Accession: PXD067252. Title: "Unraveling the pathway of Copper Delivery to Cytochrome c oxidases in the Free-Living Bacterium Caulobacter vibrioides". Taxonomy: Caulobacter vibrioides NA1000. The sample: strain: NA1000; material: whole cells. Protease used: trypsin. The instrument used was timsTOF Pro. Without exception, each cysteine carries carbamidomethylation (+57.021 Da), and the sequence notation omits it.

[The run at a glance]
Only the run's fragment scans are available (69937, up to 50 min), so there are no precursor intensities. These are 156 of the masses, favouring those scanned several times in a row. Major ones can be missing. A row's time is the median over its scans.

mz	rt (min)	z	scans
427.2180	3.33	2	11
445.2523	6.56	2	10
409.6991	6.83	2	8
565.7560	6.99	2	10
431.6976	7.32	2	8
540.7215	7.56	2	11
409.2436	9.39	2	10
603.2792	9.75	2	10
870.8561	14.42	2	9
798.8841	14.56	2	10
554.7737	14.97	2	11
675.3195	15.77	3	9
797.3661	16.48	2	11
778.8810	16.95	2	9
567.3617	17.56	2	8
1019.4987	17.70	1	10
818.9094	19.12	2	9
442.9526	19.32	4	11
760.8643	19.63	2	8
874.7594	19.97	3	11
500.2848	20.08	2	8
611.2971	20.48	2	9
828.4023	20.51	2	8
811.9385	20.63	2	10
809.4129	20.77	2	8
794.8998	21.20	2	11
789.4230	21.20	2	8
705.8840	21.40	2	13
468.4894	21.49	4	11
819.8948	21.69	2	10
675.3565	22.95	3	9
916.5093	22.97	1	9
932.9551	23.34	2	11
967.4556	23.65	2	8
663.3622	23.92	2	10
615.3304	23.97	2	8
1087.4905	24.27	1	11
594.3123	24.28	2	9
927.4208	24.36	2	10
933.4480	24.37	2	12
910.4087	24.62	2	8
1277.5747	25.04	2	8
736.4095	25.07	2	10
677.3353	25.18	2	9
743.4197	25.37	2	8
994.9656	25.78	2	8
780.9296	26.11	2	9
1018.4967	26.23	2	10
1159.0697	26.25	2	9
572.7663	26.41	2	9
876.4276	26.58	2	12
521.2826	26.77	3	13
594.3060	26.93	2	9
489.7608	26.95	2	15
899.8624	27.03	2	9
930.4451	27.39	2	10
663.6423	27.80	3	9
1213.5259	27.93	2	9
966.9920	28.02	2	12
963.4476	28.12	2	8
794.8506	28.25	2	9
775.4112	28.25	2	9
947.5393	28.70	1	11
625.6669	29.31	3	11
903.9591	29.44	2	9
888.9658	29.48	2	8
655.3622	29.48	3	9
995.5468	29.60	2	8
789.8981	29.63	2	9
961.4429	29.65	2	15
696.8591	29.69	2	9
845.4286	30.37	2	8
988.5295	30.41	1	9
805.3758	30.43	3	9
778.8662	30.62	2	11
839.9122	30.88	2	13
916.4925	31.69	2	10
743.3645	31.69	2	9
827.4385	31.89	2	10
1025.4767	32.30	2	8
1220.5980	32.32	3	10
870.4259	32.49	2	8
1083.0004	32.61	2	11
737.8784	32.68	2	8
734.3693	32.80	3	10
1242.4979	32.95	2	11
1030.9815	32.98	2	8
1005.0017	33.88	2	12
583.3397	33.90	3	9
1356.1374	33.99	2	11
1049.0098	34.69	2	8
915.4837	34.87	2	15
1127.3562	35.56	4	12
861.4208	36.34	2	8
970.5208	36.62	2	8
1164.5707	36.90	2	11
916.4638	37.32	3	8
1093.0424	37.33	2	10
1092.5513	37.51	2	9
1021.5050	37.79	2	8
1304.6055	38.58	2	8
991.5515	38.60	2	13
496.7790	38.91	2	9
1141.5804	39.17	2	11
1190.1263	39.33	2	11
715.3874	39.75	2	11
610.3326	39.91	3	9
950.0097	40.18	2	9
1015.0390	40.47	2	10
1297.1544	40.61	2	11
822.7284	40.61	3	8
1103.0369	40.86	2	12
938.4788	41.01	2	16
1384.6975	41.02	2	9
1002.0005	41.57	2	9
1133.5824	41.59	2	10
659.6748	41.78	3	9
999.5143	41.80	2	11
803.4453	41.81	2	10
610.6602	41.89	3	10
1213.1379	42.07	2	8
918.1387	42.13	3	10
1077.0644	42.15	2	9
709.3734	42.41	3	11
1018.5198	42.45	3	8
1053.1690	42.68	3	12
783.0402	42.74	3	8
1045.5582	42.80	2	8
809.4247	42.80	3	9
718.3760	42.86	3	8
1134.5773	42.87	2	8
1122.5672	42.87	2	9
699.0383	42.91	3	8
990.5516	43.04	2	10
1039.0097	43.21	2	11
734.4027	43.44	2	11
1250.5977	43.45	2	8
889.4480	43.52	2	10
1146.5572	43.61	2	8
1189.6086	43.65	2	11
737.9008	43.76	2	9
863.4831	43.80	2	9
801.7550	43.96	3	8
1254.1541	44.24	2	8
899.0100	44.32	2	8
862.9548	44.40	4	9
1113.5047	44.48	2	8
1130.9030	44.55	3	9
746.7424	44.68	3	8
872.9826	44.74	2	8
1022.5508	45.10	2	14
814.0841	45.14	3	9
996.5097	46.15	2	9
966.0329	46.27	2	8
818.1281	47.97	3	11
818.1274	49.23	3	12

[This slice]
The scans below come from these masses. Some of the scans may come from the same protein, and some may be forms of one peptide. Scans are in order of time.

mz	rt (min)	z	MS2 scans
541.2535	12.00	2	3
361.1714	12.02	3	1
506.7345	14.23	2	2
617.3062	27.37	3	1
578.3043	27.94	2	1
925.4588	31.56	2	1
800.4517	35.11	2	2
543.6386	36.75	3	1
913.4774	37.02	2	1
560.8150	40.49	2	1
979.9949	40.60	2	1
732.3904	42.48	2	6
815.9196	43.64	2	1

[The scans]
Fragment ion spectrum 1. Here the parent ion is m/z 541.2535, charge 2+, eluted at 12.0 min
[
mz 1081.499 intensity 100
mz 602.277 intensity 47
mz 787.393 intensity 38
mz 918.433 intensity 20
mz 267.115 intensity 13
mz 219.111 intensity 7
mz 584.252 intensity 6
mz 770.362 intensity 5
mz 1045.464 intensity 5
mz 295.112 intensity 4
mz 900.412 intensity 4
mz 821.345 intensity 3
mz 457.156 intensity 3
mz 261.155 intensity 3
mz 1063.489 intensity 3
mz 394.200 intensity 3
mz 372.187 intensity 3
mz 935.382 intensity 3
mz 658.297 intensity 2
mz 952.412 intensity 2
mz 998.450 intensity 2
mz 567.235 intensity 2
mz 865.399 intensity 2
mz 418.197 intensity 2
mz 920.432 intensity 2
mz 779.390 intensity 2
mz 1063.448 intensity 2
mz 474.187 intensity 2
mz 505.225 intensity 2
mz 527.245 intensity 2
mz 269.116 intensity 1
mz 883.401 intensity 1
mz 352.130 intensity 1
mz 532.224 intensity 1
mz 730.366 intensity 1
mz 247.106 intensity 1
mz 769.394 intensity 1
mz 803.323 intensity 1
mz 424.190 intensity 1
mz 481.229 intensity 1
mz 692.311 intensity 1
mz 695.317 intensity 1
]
Proposed peptide: YMGKPDENK (99%)
Source protein: Xaa-pro dipeptidyl-peptidase (CCNA_02237, A0A0H3CBJ5)
Ions assigned: [(261.155, "y2"), (267.115, "a2"), (295.112, "b2"), (352.130, "b3"), (372.187, "y3-H2O"), (394.200, "y7++"), (505.225, "y4"), (602.277, "y5"), (692.311, "b6"), (730.366, "y6"), (769.394, "y7-H2O"), (770.362, "y7-NH3"), (787.393, "y7"), (821.345, "b7"), (900.412, "y8-H2O"), (918.433, "y8"), (935.382, "b8"), (1081.499, "precursor")]

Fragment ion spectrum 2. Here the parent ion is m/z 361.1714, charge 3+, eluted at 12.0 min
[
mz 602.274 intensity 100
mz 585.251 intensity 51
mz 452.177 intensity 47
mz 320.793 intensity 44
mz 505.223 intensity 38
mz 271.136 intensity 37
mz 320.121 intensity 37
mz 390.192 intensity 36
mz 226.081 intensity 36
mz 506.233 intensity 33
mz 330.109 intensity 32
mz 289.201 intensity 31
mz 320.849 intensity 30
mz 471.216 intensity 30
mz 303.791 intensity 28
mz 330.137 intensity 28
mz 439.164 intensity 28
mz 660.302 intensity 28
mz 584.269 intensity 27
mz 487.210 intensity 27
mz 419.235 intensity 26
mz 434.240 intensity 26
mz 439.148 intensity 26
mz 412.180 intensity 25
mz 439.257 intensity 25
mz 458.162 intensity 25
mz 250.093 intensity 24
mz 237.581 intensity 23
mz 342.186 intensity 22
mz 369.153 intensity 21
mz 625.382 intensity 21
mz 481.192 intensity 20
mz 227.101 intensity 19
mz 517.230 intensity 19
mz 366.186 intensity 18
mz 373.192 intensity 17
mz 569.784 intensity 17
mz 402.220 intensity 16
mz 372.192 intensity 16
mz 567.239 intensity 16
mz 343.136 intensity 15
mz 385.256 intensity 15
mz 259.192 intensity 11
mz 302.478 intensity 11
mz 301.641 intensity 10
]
Proposed peptide: YMGKPDENK (90%)
Source protein: Xaa-pro dipeptidyl-peptidase (CCNA_02237, A0A0H3CBJ5)
Ions assigned: [(301.641, "y5++"), (372.192, "y3-H2O"), (390.192, "y3"), (487.210, "y4-H2O"), (505.223, "y4"), (584.269, "y5-H2O"), (585.251, "y5-NH3"), (602.274, "y5")]

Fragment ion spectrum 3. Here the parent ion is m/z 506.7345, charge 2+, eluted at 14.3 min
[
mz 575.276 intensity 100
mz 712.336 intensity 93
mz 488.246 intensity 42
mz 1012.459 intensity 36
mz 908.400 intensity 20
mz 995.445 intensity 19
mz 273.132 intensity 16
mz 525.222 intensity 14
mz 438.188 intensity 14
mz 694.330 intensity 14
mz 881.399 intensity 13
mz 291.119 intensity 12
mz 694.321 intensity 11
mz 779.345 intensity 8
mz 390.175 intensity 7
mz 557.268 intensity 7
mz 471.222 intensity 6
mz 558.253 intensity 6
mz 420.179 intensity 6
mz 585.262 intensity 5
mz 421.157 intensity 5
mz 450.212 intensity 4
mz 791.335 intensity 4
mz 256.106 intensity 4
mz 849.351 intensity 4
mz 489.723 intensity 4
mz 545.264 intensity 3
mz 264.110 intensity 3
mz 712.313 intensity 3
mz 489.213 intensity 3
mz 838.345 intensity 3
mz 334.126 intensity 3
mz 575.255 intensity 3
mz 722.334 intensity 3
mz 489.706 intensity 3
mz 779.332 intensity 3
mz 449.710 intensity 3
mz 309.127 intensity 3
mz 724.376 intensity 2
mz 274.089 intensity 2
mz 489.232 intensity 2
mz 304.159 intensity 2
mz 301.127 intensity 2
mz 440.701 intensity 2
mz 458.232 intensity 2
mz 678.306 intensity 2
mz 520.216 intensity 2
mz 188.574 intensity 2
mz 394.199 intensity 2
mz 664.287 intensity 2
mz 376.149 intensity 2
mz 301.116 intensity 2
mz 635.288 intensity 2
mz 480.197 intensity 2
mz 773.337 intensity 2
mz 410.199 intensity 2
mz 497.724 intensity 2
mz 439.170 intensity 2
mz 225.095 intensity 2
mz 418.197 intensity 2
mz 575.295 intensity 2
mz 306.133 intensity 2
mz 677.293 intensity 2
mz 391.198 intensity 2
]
Proposed peptide: NWHSPSER (99%)
Source protein: Xaa-pro dipeptidyl-peptidase (CCNA_02237, A0A0H3CBJ5)
Ions assigned: [(225.095, "int. HS"), (273.132, "a2"), (301.127, "b2"), (304.159, "y2"), (420.179, "b3-H2O"), (421.157, "b3-NH3"), (438.188, "b3"), (440.701, "y7-H2O++"), (449.710, "y7++"), (471.222, "y4-NH3"), (488.246, "y4"), (497.724, "precursor-H2O++"), (525.222, "b4"), (557.268, "y5-H2O"), (558.253, "y5-NH3"), (575.276, "y5"), (694.330, "y6-H2O"), (712.336, "y6"), (838.345, "b7"), (1012.459, "precursor")]

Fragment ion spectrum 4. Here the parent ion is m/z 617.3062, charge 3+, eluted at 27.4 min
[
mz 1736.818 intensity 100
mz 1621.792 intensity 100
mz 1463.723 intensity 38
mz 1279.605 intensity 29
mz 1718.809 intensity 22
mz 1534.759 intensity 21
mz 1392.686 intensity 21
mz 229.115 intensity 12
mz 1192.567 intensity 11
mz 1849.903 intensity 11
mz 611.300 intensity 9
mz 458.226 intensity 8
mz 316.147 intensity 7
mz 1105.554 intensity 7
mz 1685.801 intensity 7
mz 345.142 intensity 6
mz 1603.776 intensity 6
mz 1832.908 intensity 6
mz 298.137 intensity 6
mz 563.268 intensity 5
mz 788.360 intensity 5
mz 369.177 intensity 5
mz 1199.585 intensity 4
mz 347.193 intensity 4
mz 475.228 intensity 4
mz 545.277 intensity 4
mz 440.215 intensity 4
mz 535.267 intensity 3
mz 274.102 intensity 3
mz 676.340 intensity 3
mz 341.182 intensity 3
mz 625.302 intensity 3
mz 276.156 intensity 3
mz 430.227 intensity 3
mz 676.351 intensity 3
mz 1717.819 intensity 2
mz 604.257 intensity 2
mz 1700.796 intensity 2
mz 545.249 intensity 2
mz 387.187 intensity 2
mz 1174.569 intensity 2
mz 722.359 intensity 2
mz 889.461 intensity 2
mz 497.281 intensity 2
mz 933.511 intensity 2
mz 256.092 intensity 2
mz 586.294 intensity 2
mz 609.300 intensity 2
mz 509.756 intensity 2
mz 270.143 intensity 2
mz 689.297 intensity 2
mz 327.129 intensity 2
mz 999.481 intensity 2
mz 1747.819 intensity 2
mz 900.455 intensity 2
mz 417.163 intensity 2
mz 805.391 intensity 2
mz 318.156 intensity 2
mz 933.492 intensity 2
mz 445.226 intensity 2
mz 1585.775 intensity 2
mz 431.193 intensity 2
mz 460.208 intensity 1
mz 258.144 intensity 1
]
Proposed peptide: IDSAALSSGDKELSEAEK (99%)
Source protein: Xaa-pro dipeptidyl-peptidase (CCNA_02237, A0A0H3CBJ5)
Ions assigned: [(229.115, "b2"), (256.092, "int. DSA-H2O"), (258.144, "y2-H2O"), (274.102, "int. DSA"), (276.156, "y2"), (298.137, "b3-H2O"), (316.147, "b3"), (345.142, "int. DSAA"), (347.193, "y3"), (369.177, "b4-H2O"), (387.187, "b4"), (417.163, "int. SEAE"), (430.227, "a5"), (440.215, "b5-H2O"), (458.226, "b5"), (545.249, "y5-H2O"), (563.268, "y5"), (611.300, "precursor-H2O+++"), (676.351, "y6"), (788.360, "y7-NH3"), (805.391, "y7"), (933.492, "y8"), (1105.554, "y10"), (1174.569, "b12"), (1192.567, "y11"), (1279.605, "y12"), (1392.686, "y13"), (1463.723, "y14"), (1534.759, "y15"), (1603.776, "y16-H2O"), (1621.792, "y16"), (1685.801, "b17-H2O"), (1718.809, "y17-H2O"), (1736.818, "y17"), (1849.903, "precursor")]

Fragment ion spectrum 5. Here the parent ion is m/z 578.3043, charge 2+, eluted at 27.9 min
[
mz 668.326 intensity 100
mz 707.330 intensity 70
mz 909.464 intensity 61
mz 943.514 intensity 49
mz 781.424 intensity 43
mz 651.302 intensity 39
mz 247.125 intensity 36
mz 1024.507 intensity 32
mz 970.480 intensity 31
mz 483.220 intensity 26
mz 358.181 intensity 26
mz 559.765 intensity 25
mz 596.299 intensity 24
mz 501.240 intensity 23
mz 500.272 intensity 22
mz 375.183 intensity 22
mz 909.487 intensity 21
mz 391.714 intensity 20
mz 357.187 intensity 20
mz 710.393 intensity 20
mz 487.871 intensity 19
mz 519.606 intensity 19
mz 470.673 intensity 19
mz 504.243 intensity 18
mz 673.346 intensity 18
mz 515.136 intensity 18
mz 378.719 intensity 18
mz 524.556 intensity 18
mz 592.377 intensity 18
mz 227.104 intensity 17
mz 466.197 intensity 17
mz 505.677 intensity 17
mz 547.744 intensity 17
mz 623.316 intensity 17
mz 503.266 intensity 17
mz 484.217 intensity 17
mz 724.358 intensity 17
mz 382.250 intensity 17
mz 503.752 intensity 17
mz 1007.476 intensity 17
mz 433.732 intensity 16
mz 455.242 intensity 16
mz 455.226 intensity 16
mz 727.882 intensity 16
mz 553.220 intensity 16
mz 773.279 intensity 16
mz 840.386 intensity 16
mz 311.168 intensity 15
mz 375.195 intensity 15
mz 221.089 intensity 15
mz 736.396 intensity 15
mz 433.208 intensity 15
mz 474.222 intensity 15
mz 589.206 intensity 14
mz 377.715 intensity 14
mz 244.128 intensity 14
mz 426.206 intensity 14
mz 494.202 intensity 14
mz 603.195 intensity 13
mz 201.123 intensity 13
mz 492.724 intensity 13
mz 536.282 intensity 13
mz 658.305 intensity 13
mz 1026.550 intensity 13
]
Proposed peptide: GKPEAANIQDL (99%)
Source protein: Xaa-pro dipeptidyl-peptidase (CCNA_02237, A0A0H3CBJ5)
Ions assigned: [(247.125, "y2"), (375.183, "y3"), (455.242, "b9++"), (483.220, "int. PEAAN"), (503.752, "b10-H2O++"), (504.243, "b10-NH3++"), (536.282, "b6-H2O"), (596.299, "int. PEAANI"), (651.302, "b7-NH3"), (668.326, "b7"), (673.346, "y6"), (781.424, "b8"), (909.487, "b9"), (970.480, "y9"), (1007.476, "b10-NH3"), (1024.507, "b10")]

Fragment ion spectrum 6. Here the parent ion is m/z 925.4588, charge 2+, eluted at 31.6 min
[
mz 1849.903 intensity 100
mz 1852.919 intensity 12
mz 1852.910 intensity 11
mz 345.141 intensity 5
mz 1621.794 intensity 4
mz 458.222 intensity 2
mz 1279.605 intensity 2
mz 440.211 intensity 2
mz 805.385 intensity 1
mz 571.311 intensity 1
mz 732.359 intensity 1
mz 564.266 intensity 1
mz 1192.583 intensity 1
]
Same neutral mass as scan 4, at another charge, but 4 min later. Shared peaks include scan 4's b5, y7, y11, y12 and y16.
Proposed peptide: IDSAALSSGDKELSEAEK (90%)
Source protein: Xaa-pro dipeptidyl-peptidase (CCNA_02237, A0A0H3CBJ5)
Ions assigned: [(440.211, "b5-H2O"), (458.222, "b5"), (571.311, "b6"), (732.359, "y14++"), (805.385, "y7"), (1192.583, "y11"), (1279.605, "y12"), (1621.794, "y16"), (1849.903, "precursor")]

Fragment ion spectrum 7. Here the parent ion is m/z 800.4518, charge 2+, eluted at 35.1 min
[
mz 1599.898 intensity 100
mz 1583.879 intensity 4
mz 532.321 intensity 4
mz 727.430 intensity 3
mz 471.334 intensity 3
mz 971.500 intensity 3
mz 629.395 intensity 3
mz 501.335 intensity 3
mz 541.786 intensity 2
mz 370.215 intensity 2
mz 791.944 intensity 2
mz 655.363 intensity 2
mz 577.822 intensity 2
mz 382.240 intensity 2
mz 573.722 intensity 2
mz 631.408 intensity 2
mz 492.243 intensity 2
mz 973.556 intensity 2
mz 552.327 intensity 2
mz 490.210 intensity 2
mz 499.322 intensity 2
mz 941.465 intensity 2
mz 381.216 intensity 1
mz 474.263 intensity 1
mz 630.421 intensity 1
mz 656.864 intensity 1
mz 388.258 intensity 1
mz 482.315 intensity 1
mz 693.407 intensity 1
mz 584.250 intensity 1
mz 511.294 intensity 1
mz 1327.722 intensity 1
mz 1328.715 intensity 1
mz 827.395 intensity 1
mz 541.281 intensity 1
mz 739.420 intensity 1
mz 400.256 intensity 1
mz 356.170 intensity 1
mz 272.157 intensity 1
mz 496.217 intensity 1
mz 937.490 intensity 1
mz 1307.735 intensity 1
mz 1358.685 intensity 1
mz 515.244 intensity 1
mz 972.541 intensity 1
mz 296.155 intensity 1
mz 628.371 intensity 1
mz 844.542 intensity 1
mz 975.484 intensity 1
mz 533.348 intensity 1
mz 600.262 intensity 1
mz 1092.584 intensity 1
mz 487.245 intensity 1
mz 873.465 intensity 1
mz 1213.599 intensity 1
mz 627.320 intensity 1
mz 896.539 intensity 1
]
Proposed peptide: KLGTVEVEDQLLGAK (90%)
Source protein: Xaa-pro dipeptidyl-peptidase (CCNA_02237, A0A0H3CBJ5)
Ions assigned: [(382.240, "b4-H2O"), (388.258, "y4"), (400.256, "b4"), (499.322, "b5"), (501.335, "y5"), (541.281, "b10-H2O++"), (628.371, "b6"), (629.395, "y6"), (727.430, "b7"), (791.944, "precursor-NH3++"), (873.465, "y8"), (971.500, "b9"), (972.541, "y9"), (1307.735, "b12-H2O"), (1599.898, "precursor")]

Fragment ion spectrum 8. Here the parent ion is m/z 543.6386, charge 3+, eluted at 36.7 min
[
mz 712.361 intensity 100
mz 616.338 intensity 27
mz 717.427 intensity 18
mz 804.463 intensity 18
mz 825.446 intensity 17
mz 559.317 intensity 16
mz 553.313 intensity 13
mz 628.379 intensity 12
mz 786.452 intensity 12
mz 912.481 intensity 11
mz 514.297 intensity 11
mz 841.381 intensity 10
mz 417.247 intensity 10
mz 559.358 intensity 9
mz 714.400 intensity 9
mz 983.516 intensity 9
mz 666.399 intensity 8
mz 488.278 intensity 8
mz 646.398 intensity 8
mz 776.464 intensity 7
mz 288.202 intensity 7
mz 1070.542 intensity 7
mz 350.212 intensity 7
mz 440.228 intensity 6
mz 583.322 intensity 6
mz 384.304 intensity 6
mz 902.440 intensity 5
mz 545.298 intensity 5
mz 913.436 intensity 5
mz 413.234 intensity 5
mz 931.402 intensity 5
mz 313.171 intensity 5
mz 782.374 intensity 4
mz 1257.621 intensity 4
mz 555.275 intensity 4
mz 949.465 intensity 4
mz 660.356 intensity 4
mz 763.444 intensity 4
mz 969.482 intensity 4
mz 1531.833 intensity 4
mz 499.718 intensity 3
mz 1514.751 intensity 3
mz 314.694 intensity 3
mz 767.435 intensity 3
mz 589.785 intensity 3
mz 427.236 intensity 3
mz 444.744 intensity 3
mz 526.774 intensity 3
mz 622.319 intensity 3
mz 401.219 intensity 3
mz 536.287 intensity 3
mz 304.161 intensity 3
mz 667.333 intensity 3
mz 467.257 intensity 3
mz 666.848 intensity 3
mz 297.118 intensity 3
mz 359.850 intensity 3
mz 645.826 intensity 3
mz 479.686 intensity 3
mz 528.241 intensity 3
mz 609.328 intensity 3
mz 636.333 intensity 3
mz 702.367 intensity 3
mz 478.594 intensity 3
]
Proposed peptide: KVAIFSASIDT(-18.01)PIER (35%); alternatively KVALFSASIDT(-18.01)PIER (35%); alternatively KVAIFSASID(-18.01)TPIER (15%)
Source protein: Xaa-pro dipeptidyl-peptidase (CCNA_02237, A0A0H3CBJ5)
Ions assigned for the leading candidate: [(304.161, "y2"), (314.694, "b6-H2O++"), (350.212, "b7-H2O++"), (413.234, "y7++"), (417.247, "y3"), (514.297, "y4"), (526.774, "y10-H2O++"), (559.358, "b5"), (628.379, "b6-H2O"), (646.398, "b6"), (712.361, "y6"), (717.427, "b7"), (776.464, "a8"), (786.452, "b8-H2O"), (804.463, "b8"), (825.446, "y7"), (912.481, "y8"), (983.516, "y9"), (1070.542, "y10")]

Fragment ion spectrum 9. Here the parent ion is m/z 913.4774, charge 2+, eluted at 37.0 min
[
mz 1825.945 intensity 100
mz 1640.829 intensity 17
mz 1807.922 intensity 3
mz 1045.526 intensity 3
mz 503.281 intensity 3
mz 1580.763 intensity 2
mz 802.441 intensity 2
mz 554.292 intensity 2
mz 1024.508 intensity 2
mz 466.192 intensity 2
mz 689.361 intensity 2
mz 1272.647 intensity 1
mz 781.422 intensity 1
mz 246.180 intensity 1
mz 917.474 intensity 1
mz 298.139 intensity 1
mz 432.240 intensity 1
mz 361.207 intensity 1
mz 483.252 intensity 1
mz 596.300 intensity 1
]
Against scan 5, this peptide measures about 670.35 Da heavier. The peaks in common include that scan's b8 and b10. Shifted by that mass: that scan's y2 to 917.474 (y8 here), y3 to 1045.526 (y9 here), y9 to 1640.829 (y15 here).
Proposed peptide: GKPEAANIQDLWAADVK (99%)
Source protein: Xaa-pro dipeptidyl-peptidase (CCNA_02237, A0A0H3CBJ5)
Ions assigned: [(246.180, "y2"), (298.139, "int. PEA"), (361.207, "y3"), (432.240, "y4"), (483.252, "b5"), (503.281, "y5"), (554.292, "b6"), (596.300, "int. PEAANI"), (689.361, "y6"), (781.422, "b8"), (802.441, "y7"), (917.474, "y8"), (1024.508, "b10"), (1045.526, "y9"), (1272.647, "y11"), (1580.763, "b15"), (1640.829, "y15"), (1825.945, "precursor")]

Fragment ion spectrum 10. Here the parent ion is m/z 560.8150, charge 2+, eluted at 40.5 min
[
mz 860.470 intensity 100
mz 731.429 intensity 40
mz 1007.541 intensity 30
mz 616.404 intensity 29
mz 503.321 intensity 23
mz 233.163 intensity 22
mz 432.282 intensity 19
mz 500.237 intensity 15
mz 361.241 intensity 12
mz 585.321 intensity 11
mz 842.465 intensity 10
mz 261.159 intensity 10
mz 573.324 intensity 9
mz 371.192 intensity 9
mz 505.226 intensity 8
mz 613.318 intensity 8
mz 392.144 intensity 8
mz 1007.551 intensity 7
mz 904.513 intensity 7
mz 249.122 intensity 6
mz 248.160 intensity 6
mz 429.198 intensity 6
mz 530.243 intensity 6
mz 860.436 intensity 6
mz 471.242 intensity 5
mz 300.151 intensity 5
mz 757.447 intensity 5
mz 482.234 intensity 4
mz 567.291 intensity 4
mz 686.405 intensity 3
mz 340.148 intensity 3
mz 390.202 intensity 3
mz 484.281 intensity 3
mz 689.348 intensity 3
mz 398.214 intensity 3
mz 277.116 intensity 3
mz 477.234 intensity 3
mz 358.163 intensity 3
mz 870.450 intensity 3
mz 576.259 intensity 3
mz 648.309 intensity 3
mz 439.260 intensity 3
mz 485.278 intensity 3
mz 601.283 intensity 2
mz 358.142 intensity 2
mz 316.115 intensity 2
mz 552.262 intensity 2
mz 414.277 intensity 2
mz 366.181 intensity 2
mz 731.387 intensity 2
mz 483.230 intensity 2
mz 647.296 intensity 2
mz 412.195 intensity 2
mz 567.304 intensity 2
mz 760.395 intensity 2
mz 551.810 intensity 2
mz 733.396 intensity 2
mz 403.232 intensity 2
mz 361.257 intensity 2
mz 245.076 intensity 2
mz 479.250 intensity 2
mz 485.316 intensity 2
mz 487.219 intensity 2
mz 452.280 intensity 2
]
Proposed peptide: LFEDLAALTK (99%)
Source protein: Methyltransferase (CCNA_01246, A0A0H3C7H4)
Ions assigned: [(233.163, "a2"), (245.076, "int. ED"), (248.160, "y2"), (249.122, "int. FE-CO"), (261.159, "b2"), (277.116, "int. FE"), (340.148, "int. EDL-H2O"), (358.163, "int. EDL"), (361.241, "y3"), (371.192, "int. DLAA"), (390.202, "b3"), (392.144, "int. FED"), (414.277, "y4-H2O"), (429.198, "int. EDLA"), (432.282, "y4"), (477.234, "a4"), (485.316, "y5-H2O"), (487.219, "b4-H2O"), (503.321, "y5"), (505.226, "b4"), (551.810, "precursor-H2O++"), (616.404, "y6"), (689.348, "b6"), (731.429, "y7"), (760.395, "b7"), (842.465, "y8-H2O"), (860.470, "y8"), (1007.541, "y9")]
Looks chimeric with: AFFALPVETK [z=2] - b3 366.181, y5 573.324, y6 686.405, y7 757.447, y8 904.513

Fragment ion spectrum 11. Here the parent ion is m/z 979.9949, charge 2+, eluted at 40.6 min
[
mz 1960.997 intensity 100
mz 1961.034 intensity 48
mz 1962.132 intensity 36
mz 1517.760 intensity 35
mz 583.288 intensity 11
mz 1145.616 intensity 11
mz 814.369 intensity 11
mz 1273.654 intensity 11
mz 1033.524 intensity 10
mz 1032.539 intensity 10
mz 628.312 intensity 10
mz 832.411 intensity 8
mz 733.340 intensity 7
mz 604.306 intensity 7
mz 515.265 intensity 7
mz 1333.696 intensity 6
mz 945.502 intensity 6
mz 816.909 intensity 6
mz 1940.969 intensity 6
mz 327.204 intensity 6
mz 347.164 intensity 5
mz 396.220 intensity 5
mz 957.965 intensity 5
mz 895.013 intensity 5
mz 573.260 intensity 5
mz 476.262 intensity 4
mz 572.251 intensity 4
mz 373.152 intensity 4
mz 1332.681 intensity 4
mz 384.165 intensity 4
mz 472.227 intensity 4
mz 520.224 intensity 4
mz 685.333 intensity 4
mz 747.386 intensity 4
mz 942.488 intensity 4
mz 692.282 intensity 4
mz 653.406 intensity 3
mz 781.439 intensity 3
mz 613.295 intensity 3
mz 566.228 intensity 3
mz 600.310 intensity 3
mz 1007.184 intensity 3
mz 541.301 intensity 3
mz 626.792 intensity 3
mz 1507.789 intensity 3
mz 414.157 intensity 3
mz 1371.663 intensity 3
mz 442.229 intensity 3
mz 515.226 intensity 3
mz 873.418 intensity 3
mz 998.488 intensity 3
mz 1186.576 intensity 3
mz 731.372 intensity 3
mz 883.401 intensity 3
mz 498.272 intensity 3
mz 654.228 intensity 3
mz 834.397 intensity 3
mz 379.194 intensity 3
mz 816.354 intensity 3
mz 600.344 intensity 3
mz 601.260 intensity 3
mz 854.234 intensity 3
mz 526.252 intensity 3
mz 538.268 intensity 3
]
Proposed peptide: GGVIDWGELSLVEEKGDR (99%)
Source protein: Methyltransferase (CCNA_01246, A0A0H3C7H4)
Ions assigned: [(327.204, "b4"), (347.164, "y3"), (373.152, "int. WGE"), (442.229, "b5"), (600.310, "a6"), (604.306, "y5"), (628.312, "b6"), (685.333, "b7"), (733.340, "y6"), (814.369, "b8"), (816.909, "y14++"), (832.411, "y7"), (942.488, "y17-H2O++"), (945.502, "y8"), (1032.539, "y9"), (1145.616, "y10"), (1517.760, "y13")]

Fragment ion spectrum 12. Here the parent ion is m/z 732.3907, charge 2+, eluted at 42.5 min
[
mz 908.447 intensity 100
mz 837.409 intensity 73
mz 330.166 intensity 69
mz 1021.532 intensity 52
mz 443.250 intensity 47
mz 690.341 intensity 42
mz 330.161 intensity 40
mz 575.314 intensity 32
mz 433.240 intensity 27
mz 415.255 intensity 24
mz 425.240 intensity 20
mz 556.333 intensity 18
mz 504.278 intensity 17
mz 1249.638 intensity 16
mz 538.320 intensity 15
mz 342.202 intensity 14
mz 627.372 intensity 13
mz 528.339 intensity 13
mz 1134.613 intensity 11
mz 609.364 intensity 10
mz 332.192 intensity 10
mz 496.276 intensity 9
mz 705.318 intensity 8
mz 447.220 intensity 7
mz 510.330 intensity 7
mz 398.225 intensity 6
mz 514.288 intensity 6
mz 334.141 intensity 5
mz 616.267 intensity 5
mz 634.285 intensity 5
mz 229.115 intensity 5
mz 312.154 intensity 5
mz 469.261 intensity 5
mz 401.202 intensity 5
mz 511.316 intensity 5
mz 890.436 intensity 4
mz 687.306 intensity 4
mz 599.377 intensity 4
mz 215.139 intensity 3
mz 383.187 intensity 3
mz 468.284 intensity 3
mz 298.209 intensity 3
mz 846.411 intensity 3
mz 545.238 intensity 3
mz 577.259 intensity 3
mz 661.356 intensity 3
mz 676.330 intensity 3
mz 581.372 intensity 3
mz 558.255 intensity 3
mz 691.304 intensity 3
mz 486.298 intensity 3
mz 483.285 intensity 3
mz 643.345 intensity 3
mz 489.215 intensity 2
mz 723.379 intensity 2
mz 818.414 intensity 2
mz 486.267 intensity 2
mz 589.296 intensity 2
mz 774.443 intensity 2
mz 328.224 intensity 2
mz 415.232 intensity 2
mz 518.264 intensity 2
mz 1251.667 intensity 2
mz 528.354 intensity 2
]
Proposed peptide: TLDLLAFDAATGAGK (99%)
Source protein: Xaa-pro dipeptidyl-peptidase (CCNA_02237, A0A0H3CBJ5)
Ions assigned: [(215.139, "b2"), (312.154, "b3-H2O"), (330.166, "b3"), (332.192, "y4"), (334.141, "int. AFD"), (342.202, "int. LDL"), (415.232, "y5-H2O"), (415.255, "a4"), (425.240, "b4-H2O"), (433.240, "y5"), (443.250, "b4"), (486.267, "y6-H2O"), (504.278, "y6"), (528.339, "a5"), (538.320, "b5-H2O"), (556.333, "b5"), (575.314, "y7"), (599.377, "a6"), (609.364, "b6-H2O"), (627.372, "b6"), (690.341, "y8"), (723.379, "precursor-H2O++"), (774.443, "b7"), (837.409, "y9"), (890.436, "y10-H2O"), (908.447, "y10"), (1021.532, "y11"), (1134.613, "y12"), (1249.638, "y13")]

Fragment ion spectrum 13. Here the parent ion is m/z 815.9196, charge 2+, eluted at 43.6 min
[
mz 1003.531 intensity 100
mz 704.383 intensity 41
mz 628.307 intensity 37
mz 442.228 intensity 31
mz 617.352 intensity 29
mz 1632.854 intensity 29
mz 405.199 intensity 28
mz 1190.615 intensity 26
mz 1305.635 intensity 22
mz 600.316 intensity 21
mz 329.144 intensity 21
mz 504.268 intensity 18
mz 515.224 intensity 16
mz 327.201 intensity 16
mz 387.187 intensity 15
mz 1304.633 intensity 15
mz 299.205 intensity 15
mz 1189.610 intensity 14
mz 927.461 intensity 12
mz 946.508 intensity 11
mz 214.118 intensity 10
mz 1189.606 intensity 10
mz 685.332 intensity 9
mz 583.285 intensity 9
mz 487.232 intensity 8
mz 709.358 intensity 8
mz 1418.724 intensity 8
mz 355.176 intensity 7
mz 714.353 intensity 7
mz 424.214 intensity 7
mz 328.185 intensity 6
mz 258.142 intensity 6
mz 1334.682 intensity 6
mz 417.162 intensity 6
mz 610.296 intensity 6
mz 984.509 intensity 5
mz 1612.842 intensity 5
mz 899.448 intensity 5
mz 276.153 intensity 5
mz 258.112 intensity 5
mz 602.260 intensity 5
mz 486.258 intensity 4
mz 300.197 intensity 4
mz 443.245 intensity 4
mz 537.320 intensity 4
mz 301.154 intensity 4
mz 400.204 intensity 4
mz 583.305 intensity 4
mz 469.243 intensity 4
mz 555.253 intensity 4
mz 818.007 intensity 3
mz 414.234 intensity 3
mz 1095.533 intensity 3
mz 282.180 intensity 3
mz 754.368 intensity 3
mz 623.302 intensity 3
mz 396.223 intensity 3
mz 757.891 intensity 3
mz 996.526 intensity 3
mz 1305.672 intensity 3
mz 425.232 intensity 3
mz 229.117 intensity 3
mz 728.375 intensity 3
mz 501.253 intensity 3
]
Against scan 11, the neutral mass is about 328.15 Da lighter. Shared peaks include scan 11's b4, b5, b6 and b7. Moved by the same mass: scan 11's y5 to 276.153 (y2 here), y6 to 405.199 (y3 here), y7 to 504.268 (y4 here), y8 to 617.352 (y5 here), y9 to 704.383 (y6 here).
Proposed peptide: GGVIDWGELSLVEEK (99%)
Source protein: Methyltransferase (CCNA_01246, A0A0H3C7H4)
Ions assigned: [(214.118, "b3"), (229.117, "int. ID"), (258.142, "y2-H2O"), (276.153, "y2"), (299.205, "a4"), (327.201, "b4"), (328.185, "int. VID"), (387.187, "y3-H2O"), (405.199, "y3"), (414.234, "a5"), (424.214, "b5-H2O"), (442.228, "b5"), (486.258, "y4-H2O"), (487.232, "y4-NH3"), (504.268, "y4"), (600.316, "y5-NH3"), (610.296, "b6-H2O"), (617.352, "y5"), (628.307, "b6"), (685.332, "b7"), (704.383, "y6"), (709.358, "y12++"), (927.461, "b9"), (946.508, "y8"), (1003.531, "y9"), (1189.610, "y10"), (1304.633, "y11"), (1305.635, "y11 isotope")]

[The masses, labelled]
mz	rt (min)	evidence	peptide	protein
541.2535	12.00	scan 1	YMGKPDENK	Xaa-pro dipeptidyl-peptidase (A0A0H3CBJ5)
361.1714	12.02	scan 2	YMGKPDENK	Xaa-pro dipeptidyl-peptidase (A0A0H3CBJ5)
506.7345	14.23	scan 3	NWHSPSER	Xaa-pro dipeptidyl-peptidase (A0A0H3CBJ5)
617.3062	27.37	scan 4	IDSAALSSGDKELSEAEK	Xaa-pro dipeptidyl-peptidase (A0A0H3CBJ5)
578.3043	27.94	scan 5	GKPEAANIQDL	Xaa-pro dipeptidyl-peptidase (A0A0H3CBJ5)
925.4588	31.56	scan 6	IDSAALSSGDKELSEAEK	Xaa-pro dipeptidyl-peptidase (A0A0H3CBJ5)
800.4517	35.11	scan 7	KLGTVEVEDQLLGAK	Xaa-pro dipeptidyl-peptidase (A0A0H3CBJ5)
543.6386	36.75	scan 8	KVAIFSASIDT(-18.01)PIER (site uncertain)	Xaa-pro dipeptidyl-peptidase (A0A0H3CBJ5)
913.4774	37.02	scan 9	GKPEAANIQDLWAADVK	Xaa-pro dipeptidyl-peptidase (A0A0H3CBJ5)
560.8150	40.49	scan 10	LFEDLAALTK	Methyltransferase (A0A0H3C7H4)
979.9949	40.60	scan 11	GGVIDWGELSLVEEKGDR	Methyltransferase (A0A0H3C7H4)
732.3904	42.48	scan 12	TLDLLAFDAATGAGK	Xaa-pro dipeptidyl-peptidase (A0A0H3CBJ5)
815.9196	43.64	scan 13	GGVIDWGELSLVEEK	Methyltransferase (A0A0H3C7H4)

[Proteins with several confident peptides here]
- Scans 1, 2, 3, 4, 5, 6, 7, 8, 9 and 12: 8 peptides of Xaa-pro dipeptidyl-peptidase (CCNA_02237, A0A0H3CBJ5). These scans cover residues 57-73, 81-98, 308-322, 390-404, 532-539, 570-584 and 643-651 of its 738 residues.
- Scans 10, 11 and 13: 3 peptides of Methyltransferase (CCNA_01246, A0A0H3C7H4). These scans cover residues 224-233 and 272-289 of its 303 residues.